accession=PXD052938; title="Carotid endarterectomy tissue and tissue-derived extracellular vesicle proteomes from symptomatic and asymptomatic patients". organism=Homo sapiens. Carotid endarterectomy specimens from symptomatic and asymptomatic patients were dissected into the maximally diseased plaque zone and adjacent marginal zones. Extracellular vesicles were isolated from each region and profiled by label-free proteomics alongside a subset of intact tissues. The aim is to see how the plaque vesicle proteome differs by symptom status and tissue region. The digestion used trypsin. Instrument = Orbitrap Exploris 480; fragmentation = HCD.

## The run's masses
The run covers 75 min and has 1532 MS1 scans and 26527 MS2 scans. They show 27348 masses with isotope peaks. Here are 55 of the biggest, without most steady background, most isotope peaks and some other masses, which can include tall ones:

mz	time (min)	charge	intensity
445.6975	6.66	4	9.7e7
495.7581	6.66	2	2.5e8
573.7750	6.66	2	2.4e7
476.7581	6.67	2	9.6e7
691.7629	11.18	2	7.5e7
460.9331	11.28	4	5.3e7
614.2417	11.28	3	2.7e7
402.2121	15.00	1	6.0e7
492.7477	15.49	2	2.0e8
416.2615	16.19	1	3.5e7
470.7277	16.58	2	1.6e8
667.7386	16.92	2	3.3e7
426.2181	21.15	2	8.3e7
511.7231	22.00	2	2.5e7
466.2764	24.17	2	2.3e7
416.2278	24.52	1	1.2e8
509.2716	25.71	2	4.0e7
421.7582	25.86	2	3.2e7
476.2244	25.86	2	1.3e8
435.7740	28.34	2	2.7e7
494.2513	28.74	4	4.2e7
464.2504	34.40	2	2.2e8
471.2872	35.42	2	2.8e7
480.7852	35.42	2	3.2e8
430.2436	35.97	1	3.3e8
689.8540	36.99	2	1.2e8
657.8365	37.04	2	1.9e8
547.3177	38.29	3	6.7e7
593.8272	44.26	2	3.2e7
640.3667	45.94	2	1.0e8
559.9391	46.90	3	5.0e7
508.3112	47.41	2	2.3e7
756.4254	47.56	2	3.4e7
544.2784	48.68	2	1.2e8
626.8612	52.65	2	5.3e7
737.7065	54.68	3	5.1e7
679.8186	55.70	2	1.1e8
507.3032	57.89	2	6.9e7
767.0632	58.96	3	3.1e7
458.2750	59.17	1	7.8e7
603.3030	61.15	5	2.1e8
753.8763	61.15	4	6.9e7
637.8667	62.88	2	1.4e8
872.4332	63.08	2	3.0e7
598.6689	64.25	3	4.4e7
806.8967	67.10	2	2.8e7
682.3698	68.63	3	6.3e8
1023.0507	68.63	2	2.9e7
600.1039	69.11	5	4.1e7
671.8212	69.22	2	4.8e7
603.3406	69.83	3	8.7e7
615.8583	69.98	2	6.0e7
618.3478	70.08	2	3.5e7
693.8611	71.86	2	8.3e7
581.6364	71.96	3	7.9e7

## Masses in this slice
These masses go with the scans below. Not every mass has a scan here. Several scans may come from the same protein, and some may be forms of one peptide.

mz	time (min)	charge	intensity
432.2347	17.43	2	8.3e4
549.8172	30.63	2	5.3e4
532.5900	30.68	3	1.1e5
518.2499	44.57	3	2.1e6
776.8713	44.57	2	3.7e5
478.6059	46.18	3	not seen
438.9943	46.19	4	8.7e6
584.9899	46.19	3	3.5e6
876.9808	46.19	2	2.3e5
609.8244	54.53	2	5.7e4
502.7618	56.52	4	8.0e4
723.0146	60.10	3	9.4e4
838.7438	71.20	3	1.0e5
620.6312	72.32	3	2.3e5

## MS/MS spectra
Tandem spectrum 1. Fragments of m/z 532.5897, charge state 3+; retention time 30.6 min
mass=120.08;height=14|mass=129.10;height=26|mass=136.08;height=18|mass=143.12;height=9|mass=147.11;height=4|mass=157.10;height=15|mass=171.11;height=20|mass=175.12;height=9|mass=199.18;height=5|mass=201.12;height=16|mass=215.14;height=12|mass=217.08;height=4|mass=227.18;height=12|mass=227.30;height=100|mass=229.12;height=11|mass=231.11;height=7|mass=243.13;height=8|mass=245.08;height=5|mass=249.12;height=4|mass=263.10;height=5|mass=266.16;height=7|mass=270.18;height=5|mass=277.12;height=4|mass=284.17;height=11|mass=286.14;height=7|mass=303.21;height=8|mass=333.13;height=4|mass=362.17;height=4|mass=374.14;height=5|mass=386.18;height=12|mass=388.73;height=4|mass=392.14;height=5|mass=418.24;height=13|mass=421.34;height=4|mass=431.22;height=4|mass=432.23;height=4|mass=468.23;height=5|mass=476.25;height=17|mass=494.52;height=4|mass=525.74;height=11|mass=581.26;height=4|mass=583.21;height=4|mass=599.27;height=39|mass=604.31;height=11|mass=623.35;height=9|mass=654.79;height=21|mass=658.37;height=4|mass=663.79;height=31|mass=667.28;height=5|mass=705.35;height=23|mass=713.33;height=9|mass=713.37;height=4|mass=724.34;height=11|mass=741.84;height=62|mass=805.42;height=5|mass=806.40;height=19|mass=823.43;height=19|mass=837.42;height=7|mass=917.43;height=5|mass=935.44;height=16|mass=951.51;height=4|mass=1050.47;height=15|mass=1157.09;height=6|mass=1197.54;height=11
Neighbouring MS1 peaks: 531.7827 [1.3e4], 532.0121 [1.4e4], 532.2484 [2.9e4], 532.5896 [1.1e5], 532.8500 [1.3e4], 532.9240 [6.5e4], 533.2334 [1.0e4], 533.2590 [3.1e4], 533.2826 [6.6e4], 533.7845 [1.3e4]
Fragment assignments: y1 +K (147.11); y2 +R (303.21); y3 +D (418.24); y5 +AD (604.31); y6 +T (705.35); y7 +T (806.40); y8 +E (935.44); y8++ (468.23); y9 +D (1050.47); y9++ (525.74); y10 +F (1197.54); y10++ (599.27); y11++ +E (663.79); y12++ +V (713.33); y13++ +G (741.84); b2 +LG (171.11); b3 +V (270.18); y1-H2O (129.10); y8-H2O (917.43); y11-H2O++ (654.79); a2 (143.12); int(GV) (157.10); int(VE-CO) (201.12); int(DE-CO) (217.08); int(VE) (229.12); int(DE) (245.08); int(EF-CO) (249.12); int(FD) (263.10); int(EF) (277.12); int(GVE) (286.14); int(EFD-H2O) (374.14); int(EFD) (392.14); imm. F (120.08)
Candidates:
1. LGVEFDETTADDRK (99%)
Source protein: Fatty acid-binding protein, heart (FABP3, P05413)

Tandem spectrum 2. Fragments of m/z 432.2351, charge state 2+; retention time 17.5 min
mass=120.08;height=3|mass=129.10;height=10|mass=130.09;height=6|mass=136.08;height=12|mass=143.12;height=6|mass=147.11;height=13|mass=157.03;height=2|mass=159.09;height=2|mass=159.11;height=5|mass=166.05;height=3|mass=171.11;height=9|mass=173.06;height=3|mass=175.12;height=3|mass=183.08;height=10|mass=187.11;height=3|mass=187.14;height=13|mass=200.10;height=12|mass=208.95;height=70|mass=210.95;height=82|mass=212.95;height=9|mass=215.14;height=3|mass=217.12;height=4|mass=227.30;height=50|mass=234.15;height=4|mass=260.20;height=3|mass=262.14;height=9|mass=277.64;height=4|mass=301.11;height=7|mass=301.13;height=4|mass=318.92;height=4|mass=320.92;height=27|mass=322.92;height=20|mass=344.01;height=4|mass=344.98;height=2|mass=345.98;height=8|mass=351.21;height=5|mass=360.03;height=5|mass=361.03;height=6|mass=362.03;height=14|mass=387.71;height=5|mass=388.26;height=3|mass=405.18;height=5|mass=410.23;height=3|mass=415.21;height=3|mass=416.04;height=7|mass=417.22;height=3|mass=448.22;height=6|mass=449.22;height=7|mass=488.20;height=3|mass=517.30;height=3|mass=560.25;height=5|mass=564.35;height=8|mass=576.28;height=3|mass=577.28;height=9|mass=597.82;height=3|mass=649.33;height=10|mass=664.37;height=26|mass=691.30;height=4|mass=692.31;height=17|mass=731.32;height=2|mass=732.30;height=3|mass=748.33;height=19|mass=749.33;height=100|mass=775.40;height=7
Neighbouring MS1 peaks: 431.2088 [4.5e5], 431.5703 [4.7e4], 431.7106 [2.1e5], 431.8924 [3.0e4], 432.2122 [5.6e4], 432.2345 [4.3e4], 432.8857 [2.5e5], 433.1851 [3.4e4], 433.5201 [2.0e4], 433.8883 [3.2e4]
Fragment assignments: y1 +K (147.11); y2 +L (260.20); y3 +Q (388.26); y4 +E (517.30); y5 +F (664.37); b2 +AQ (200.10); y1-H2O (129.10); y1-NH3 (130.09); y6-NH3 (775.40); y6-H2O++ (387.71); b2-NH3 (183.08); imm. F (120.08)
Candidates:
1. AQFEQLK (85%)
2. another sequence or form (15%)

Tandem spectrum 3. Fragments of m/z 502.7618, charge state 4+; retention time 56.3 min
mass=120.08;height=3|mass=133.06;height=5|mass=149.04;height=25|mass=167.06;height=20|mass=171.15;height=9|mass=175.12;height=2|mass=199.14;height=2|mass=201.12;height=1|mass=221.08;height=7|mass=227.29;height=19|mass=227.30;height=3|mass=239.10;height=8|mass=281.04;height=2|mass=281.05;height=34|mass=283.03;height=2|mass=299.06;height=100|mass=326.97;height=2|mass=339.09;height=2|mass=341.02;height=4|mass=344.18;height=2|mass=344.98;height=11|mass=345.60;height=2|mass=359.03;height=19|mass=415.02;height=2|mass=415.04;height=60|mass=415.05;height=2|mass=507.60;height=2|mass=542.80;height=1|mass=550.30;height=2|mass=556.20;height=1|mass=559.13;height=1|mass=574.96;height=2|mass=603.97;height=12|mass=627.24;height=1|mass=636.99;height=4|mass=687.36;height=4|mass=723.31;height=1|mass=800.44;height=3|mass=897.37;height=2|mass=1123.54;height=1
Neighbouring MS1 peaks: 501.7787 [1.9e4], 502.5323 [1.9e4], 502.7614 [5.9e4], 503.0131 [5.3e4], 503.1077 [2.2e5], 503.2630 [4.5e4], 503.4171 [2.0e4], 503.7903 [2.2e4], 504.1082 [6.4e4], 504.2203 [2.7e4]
Fragment assignments: y1 +R (175.12); y4 +FID (550.30); y5 +H (687.36); y5++ (344.18); y6 +L (800.44); y9++ +NGI (542.80); y13+++ (507.60); y15+++ +SD (574.96); y16+++ +S (603.97); y17+++ +V (636.99); b2 +VV (199.14); a2 (171.15); imm. F (120.08)
Candidates:
1. VVSSDHEAVNGILHFIDR (90%)
Source protein: Stabilin-1 (STAB1, Q9NY15)

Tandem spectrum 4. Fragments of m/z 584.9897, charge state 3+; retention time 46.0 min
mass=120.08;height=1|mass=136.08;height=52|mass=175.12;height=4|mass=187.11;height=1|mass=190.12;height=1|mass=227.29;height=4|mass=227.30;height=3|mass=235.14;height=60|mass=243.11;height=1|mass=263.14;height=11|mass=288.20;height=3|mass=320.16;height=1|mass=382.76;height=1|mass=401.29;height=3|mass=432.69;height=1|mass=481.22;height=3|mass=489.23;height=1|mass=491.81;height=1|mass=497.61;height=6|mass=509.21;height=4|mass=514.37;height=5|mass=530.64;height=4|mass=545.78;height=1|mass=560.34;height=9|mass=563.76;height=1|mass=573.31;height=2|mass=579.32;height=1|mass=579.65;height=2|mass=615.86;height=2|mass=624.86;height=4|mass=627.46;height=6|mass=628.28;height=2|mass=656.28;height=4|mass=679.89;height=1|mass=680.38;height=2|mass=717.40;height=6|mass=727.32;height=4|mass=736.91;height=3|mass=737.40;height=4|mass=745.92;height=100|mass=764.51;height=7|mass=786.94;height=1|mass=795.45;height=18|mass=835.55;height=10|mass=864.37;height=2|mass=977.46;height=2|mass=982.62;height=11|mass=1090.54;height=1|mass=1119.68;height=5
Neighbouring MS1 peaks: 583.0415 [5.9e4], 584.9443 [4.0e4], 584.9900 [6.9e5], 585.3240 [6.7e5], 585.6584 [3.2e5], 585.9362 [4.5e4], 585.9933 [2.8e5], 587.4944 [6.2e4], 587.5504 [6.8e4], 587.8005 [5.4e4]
Fragment assignments: y1 +R (175.12); y2 +L (288.20); y3 +I (401.29); y4 +L (514.37); y5 +L (627.46); y6 +H (764.51); y6++ (382.76); y7 +A (835.55); y8 +F (982.62); y8++ (491.81); y9 +H (1119.68); y9++ (560.34); y10++ +E (624.86); y12++ +GQ (717.40); y13++ +G (745.92); y13+++ (497.61); y14++ +V (795.45); y14+++ (530.64); b2 +YV (263.14); b3 +G (320.16); b10++ (563.76); y10-H2O++ (615.86); y11-H2O++ (679.89); y11-NH3++ (680.38); y13-H2O++ (736.91); y13-NH3++ (737.40); y14-NH3++ (786.94); a2 (235.14); precursor-NH3+++ (579.32); int(GGQ) (243.11); imm. F (120.08); imm. Y (136.08); precursor-NH3+++ isotope (579.65)
Candidates:
1. YVGGQEHFAHLLILR (99%)
Source protein: Alpha-1-acid glycoprotein 1 (ORM1, P02763)

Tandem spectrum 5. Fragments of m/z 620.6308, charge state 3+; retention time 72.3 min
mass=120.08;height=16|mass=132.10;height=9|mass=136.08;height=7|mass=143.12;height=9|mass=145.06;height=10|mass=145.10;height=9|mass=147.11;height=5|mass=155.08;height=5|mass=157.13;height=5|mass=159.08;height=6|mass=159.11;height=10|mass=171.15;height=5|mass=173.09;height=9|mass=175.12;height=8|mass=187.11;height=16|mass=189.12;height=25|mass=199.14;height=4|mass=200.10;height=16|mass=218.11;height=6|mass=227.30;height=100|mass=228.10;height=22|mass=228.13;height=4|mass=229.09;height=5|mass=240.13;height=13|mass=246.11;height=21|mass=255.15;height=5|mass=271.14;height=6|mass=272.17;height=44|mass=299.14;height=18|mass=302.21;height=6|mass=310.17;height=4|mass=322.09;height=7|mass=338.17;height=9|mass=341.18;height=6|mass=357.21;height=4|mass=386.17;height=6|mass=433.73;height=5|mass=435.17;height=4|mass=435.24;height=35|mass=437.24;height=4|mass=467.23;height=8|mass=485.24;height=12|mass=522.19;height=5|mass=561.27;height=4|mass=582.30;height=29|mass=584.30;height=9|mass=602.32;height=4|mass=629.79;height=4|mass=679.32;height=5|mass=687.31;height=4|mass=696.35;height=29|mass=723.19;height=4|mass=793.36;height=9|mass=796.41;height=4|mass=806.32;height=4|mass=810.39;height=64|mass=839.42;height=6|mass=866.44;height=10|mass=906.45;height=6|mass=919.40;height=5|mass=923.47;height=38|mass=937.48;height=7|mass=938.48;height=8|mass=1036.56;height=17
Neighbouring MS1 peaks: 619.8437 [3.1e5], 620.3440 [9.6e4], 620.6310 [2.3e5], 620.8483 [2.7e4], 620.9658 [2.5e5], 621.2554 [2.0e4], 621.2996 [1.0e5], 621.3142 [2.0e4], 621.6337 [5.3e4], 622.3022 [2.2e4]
Fragment assignments: y1 +R (175.12); y2 +P (272.17); y3 +Y (435.24); y4 +F (582.30); y5 +N (696.35); y6 +N (810.39); y7 +L (923.47); y8 +L (1036.56); y9++ +C(cys) (629.79); y10++ +V (679.32); b2 +SG (145.06); b3 +T (246.11); b7 (602.32); y2-NH3 (255.15); y6-NH3 (793.36); y7-NH3 (906.45); b3-H2O (228.10); b4-H2O (299.14); b5-H2O (386.17); b6-H2O (485.24); b7-H2O (584.30); b8-H2O (806.32); b9-H2O (919.40); a3 (218.11); int(TA-CO) (145.10); int(TA-H2O) (155.08); int(GT) (159.08); int(SV-CO) (159.11); int(VV-CO) (171.15); int(TA) (173.09); int(SV) (187.11); int(VV) (199.14); int(LN) (228.13); int(NN) (229.09); int(VC(cys)) (322.09); int(ASVV) (357.21); int(VC(cys)L) (435.17); imm. F (120.08); imm. Y (136.08)
Candidates:
1. SGTASVVC(cys)LLNNFYPR (90%)
Source protein: Immunoglobulin kappa light chain (P0DOX7) (or a close relative)

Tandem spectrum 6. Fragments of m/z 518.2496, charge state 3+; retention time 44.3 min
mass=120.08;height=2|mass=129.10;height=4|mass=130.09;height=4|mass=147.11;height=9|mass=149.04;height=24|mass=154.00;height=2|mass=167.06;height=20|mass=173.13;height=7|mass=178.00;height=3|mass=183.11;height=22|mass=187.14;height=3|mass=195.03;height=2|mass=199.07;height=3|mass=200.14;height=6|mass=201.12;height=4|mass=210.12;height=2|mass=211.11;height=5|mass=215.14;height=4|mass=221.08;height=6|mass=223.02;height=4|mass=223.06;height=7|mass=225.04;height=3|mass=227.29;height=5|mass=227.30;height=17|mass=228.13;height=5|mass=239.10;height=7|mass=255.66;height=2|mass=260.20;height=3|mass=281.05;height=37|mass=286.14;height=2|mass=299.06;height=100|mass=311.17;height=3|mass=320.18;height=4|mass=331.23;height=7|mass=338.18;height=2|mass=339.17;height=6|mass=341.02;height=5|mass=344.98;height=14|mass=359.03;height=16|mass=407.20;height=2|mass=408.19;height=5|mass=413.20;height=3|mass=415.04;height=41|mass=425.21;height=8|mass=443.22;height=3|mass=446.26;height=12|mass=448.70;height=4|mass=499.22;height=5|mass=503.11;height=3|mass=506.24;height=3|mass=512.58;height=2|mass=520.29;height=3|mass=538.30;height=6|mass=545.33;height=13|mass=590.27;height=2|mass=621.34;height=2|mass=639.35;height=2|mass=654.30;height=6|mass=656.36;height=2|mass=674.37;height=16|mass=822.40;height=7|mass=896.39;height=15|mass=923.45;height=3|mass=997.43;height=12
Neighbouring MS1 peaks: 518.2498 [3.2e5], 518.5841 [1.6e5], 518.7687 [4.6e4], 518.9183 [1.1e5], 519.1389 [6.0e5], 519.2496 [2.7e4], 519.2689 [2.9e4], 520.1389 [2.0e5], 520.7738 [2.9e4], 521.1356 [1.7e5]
Fragment assignments: y1 +K (147.11); y2 +L (260.20); y3 +A (331.23); y4 +D (446.26); y5 +V (545.33); y6 +E (674.37); y7 +C(cys) (896.39); y7++ (448.70); y8 +T (997.43); y8++ (499.22); b2 +QV (228.13); b4 +QS (443.22); y1-H2O (129.10); y1-NH3 (130.09); y6-H2O (656.36); y10-H2O++ (590.27); y11-H2O++ (654.30); b2-H2O (210.12); b2-NH3 (211.11); b3-H2O (338.18); b3-NH3 (339.17); b4-H2O (425.21); b5-H2O (538.30); b6-H2O (639.35); a2 (200.14); precursor-NH3+++ (512.58); int(VDA) (286.14)
Candidates:
1. QVQSLTC(cys)EVDALK (90%)
Source protein: Vimentin (VIM, P08670)

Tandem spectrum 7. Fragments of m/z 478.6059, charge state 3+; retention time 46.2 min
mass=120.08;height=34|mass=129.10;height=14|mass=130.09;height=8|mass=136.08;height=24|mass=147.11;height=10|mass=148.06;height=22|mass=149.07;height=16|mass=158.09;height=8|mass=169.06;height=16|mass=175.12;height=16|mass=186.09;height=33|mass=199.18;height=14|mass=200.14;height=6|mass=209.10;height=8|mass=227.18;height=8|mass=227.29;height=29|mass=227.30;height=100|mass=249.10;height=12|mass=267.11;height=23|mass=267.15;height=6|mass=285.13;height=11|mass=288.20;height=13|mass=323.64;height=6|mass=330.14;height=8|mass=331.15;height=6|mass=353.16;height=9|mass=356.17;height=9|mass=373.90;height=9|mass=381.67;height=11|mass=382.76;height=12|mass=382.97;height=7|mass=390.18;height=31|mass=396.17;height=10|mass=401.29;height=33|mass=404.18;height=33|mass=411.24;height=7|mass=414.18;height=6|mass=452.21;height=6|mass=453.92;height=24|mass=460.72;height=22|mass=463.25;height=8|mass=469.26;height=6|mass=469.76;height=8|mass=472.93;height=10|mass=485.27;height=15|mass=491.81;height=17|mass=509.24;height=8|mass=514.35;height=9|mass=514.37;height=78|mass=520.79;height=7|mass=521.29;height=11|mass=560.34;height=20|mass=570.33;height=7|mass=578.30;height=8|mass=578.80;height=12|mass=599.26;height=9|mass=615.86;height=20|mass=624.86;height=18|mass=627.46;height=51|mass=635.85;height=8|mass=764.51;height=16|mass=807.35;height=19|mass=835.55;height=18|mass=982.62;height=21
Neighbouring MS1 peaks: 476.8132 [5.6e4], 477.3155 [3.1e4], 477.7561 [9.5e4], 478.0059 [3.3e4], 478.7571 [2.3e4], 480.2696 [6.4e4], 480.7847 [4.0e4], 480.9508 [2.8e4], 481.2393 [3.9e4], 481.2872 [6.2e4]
Against scan 4, this peptide measures about 319.15 Da lighter. The peaks in common include scan 4's y5, y6, y6++, y7, y8, y8++, y9++ and y10++. Moved by the same mass, divided by the ion's charge: that scan's b10++ to 404.18 (b7++ here).
Fragment assignments: y1 +R (175.12); y2 +L (288.20); y3 +I (401.29); y4 +L (514.37); y5 +L (627.46); y6 +H (764.51); y6++ (382.76); y7 +A (835.55); y8 +F (982.62); y8++ (491.81); y9++ +H (560.34); y9+++ (373.90); y10++ +E (624.86); b2 +GQ (186.09); b5 +EHF (599.26); b7 +AH (807.35); b7++ (404.18); b8++ +L (460.72); y10-H2O++ (615.86); b2-NH3 (169.06); b8-NH3++ (452.21); a2 (158.09); precursor-NH3+++ (472.93); int(LL-CO) (199.18); int(AH) (209.10); int(LL) (227.18); int(EH-H2O) (249.10); int(EH) (267.11); int(HF) (285.13); int(HFA) (356.17); int(EHF-H2O) (396.17); int(EHF) (414.18); int(FAHL) (469.26); imm. F (120.08)
Candidates:
1. GQEHFAHLLILR (99%)
Source protein: Alpha-1-acid glycoprotein 1 (ORM1, P02763)

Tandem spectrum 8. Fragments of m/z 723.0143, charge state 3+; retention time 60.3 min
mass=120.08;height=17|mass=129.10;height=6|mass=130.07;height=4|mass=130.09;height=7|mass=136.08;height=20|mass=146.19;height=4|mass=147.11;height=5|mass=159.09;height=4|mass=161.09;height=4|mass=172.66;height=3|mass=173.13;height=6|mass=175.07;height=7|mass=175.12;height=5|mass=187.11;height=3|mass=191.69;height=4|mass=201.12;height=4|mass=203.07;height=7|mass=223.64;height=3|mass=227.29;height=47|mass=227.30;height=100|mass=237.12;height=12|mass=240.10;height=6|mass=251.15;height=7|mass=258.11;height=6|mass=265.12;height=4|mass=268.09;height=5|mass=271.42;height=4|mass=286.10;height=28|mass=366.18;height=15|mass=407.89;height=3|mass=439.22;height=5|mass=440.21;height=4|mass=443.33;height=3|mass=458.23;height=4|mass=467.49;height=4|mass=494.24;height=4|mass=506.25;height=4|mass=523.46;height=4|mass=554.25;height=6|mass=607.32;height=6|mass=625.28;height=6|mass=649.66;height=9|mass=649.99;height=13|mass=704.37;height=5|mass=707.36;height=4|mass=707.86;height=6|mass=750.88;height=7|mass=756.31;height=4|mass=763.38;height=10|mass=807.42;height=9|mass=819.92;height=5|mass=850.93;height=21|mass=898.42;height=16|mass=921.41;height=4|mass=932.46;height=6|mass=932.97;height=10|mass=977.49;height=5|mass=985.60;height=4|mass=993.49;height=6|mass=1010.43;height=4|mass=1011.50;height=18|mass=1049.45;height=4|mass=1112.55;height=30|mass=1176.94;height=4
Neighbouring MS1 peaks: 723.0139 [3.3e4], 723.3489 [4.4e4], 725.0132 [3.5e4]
Fragment assignments: y1 +K (147.11); y3 +YE (439.22); y4 +D (554.25); y5 +A (625.28); y7 +SK(cm) (898.42); y8 +L (1011.50); y8++ (506.25); y9 +T (1112.55); y12++ +STL (707.36); y13++ +S (750.88); y14++ +L (807.42); y15++ +S (850.93); y16++ +Y (932.46); b2 +DS (203.07); y1-H2O (129.10); y1-NH3 (130.09); y8-H2O (993.49); b3-H2O (286.10); a2 (175.07); imm. Y (136.08); y12++ isotope (707.86); y16++ isotope (932.97)
Candidates:
1. DSTYSLSSTLTLSK(cm)ADYEK (75%)
2. another sequence or form (25%)
Source protein: Immunoglobulin kappa light chain (P0DOX7) (or a close relative), if the peptide is right

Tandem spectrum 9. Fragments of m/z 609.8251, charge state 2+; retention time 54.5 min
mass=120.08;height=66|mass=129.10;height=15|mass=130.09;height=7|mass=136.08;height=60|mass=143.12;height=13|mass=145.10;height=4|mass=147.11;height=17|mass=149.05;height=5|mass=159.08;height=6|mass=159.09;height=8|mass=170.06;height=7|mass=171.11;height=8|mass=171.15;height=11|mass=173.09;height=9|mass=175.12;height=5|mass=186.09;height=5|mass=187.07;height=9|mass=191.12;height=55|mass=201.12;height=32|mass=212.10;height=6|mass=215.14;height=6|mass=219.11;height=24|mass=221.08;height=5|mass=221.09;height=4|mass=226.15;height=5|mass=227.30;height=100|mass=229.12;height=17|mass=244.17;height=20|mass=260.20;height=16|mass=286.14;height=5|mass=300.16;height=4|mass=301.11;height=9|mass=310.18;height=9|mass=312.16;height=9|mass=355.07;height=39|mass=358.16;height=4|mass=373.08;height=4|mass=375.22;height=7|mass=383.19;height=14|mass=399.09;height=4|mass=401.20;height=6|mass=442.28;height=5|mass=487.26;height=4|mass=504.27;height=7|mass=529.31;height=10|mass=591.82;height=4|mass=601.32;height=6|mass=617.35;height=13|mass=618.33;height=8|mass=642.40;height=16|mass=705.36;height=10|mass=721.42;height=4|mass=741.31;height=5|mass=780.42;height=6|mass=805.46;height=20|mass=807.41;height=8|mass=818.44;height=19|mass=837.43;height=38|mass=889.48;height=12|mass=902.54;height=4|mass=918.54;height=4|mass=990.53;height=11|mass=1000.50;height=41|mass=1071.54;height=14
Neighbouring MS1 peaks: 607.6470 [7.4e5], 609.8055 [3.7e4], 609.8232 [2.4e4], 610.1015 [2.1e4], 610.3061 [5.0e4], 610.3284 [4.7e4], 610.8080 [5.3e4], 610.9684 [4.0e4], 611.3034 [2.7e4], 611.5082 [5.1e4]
Fragment assignments: y1 +K (147.11); y2 +P (244.17); y5 +NM(ox)L (618.33); y6 +S (705.36); y7 +L (818.44); y8 +A (889.48); y9 +T (990.53); b2 +DL (229.12); b4 +TA (401.20); b6 +LS (601.32); y1-H2O (129.10); y1-NH3 (130.09); y2-H2O (226.15); b3-H2O (312.16); b4-H2O (383.19); a2 (201.12)
Candidates:
1. DLTALSNM(ox)LPK (75%)
2. another sequence or form (25%)
Source protein: Aminopeptidase N (ANPEP, P15144), if the peptide is right

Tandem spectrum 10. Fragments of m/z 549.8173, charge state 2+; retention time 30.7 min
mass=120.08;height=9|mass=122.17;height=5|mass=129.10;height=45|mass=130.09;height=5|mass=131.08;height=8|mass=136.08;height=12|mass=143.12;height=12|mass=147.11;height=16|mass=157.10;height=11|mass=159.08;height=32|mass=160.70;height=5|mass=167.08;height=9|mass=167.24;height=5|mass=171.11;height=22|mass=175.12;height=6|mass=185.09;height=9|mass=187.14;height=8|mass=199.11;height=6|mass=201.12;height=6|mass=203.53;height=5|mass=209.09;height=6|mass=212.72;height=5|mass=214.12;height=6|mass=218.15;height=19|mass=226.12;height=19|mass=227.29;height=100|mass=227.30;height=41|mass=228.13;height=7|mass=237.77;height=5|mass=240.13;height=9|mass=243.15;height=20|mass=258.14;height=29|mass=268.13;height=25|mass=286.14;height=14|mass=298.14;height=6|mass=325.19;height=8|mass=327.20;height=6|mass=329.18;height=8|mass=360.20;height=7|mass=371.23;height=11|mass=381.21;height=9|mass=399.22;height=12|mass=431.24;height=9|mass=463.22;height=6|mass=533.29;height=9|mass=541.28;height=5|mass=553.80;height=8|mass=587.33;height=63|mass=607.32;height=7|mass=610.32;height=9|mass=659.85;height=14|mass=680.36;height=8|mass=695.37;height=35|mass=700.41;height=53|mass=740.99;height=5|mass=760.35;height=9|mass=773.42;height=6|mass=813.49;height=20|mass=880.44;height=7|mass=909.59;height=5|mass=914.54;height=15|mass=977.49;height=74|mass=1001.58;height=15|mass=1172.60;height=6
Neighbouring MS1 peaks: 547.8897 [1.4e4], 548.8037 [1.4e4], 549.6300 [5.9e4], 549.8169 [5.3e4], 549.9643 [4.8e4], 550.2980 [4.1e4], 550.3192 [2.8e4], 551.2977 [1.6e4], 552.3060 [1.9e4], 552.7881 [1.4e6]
Fragment assignments: y1 +R (175.12); y4 +GAG (360.20); y5 +A (431.24); y7 +GV (587.33); y8 +I (700.41); y9 +I (813.49); y10 +T (914.54); y11 +S (1001.58); b2 +PS (185.09); b3 +T (286.14); b4 +I (399.22); b2-H2O (167.08); b3-H2O (268.13); b4-H2O (381.21); a2 (157.10); a3 (258.14); a4 (371.23); int(GVA) (228.13)
Candidates:
1. PSTIIGVAGAGR (99%)
Source protein: NAD-dependent malic enzyme, mitochondrial (ME2, P23368)

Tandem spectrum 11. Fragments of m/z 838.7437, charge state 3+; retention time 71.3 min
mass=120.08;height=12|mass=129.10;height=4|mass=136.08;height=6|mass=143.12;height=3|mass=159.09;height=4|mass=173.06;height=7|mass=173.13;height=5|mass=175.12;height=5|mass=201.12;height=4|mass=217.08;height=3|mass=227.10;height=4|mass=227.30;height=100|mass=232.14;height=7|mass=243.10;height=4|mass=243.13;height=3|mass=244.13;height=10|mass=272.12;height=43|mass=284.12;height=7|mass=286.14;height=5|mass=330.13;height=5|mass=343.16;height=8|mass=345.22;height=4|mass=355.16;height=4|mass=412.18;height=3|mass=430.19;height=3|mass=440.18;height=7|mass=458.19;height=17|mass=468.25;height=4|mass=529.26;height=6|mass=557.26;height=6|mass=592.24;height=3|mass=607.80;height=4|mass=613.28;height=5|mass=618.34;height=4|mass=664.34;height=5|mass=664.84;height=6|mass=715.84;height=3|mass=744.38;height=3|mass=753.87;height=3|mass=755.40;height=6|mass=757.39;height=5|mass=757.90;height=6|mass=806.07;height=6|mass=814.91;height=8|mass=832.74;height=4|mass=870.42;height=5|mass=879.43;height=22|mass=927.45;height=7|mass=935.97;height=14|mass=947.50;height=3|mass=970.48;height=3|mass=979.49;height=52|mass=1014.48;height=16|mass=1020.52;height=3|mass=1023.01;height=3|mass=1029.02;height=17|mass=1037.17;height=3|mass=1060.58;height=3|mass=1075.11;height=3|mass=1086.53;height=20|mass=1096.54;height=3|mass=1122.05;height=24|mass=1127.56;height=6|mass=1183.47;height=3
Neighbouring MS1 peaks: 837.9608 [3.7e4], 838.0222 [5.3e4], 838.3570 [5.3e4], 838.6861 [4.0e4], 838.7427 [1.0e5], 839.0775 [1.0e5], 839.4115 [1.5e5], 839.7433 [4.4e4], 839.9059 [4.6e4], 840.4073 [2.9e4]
Fragment assignments: y1 +R (175.12); y2 +G (232.14); y3 +I (345.22); y5 +C(cam)I (618.34); y6 +H (755.40); y7 +D (870.42); y8 +G (927.45); y9 +S (1014.48); y10 +L (1127.56); y11++ +S (607.80); y12++ +I (664.34); y14++ +SV (757.39); y15++ +D (814.91); y16++ +E (879.43); y17++ +I (935.97); y18++ +S (979.49); y19++ +V (1029.02); y20++ +D (1086.53); y21++ +A (1122.05); b2 +DG (173.06); b3 +V (272.12); b4 +A (343.16); b5 +D (458.19); b6 +V (557.26); y18-H2O++ (970.48); b5-H2O (440.18); a3 (244.13); a5 (430.19); a6 (529.26); precursor-H2O+++ (832.74); int(SI-CO) (173.13); int(SI) (201.12); int(IE) (243.13); int(VAD) (286.14); y12++ isotope (664.84); y14++ isotope (757.90)
Candidates:
1. DGVADVSIEDSVISLSGDHC(cam)IIGR (99%)
Source protein: Superoxide dismutase [Cu-Zn] (SOD1, P00441)

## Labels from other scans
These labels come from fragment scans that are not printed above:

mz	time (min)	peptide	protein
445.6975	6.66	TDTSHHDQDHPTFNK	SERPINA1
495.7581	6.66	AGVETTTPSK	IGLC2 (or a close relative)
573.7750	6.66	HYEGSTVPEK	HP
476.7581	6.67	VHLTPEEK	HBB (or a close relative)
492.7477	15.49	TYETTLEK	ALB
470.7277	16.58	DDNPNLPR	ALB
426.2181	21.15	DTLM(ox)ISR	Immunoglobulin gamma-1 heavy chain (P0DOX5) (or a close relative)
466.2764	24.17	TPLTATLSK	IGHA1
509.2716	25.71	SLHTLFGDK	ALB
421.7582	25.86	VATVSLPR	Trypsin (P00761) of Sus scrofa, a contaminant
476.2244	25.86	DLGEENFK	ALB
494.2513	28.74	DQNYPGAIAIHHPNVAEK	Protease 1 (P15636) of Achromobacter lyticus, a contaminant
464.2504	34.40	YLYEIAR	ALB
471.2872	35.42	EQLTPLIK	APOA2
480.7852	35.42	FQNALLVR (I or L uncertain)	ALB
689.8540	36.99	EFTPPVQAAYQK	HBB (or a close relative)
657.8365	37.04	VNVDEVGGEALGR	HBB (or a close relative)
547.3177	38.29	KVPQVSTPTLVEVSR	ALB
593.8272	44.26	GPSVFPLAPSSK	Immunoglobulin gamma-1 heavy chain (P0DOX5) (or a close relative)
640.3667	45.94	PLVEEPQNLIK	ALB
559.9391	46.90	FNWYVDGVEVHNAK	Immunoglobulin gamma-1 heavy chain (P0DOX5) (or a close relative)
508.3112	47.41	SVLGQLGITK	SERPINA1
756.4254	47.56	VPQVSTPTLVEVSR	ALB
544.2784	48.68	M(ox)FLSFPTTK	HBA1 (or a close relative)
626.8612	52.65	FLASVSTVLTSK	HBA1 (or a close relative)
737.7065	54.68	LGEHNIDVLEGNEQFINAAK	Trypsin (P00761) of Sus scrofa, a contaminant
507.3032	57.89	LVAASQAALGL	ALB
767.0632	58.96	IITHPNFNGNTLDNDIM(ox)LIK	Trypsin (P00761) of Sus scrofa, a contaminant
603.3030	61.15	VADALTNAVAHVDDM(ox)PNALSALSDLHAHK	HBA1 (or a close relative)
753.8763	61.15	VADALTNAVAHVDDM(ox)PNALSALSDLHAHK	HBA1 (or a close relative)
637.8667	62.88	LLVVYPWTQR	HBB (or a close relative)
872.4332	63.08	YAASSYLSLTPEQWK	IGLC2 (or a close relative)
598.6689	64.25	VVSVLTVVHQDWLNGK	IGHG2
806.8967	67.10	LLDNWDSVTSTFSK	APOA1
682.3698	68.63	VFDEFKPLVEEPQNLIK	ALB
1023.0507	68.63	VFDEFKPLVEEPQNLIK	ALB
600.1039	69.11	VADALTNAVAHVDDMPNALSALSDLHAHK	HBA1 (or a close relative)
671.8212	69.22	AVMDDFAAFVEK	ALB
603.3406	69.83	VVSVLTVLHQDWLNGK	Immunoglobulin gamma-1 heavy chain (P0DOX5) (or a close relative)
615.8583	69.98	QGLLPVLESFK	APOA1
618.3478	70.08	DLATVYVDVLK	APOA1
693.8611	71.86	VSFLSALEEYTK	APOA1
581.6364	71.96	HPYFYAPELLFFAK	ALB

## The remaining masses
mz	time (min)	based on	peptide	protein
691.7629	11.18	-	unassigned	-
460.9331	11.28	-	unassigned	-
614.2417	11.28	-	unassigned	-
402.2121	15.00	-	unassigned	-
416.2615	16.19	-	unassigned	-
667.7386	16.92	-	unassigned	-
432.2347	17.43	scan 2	AQFEQLK	-
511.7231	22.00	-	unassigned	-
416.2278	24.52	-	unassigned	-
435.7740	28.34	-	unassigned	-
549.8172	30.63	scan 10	PSTIIGVAGAGR	ME2
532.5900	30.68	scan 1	LGVEFDETTADDRK	FABP3
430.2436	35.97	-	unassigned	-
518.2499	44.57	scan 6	QVQSLTC(cys)EVDALK	VIM
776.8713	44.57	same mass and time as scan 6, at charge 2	QVQSLTC(cys)EVDALK	VIM
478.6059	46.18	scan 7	GQEHFAHLLILR	ORM1
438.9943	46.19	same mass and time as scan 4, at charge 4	YVGGQEHFAHLLILR	ORM1
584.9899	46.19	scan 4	YVGGQEHFAHLLILR	ORM1
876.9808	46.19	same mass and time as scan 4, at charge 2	YVGGQEHFAHLLILR	ORM1
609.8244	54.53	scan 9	DLTALSNM(ox)LPK (uncertain)	ANPEP, if the peptide is right
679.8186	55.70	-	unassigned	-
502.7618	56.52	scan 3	VVSSDHEAVNGILHFIDR	STAB1
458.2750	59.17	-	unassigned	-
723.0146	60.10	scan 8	DSTYSLSSTLTLSK(cm)ADYEK (uncertain)	Immunoglobulin kappa light chain (P0DOX7) (or a close relative), if the peptide is right
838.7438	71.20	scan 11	DGVADVSIEDSVISLSGDHC(cam)IIGR	SOD1
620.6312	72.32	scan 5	SGTASVVC(cys)LLNNFYPR	Immunoglobulin kappa light chain (P0DOX7) (or a close relative)

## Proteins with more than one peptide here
- Scans 4 and 7: 2 peptides of Alpha-1-acid glycoprotein 1 (ORM1, P02763). These scans cover residues 109-123 of its 201 residues.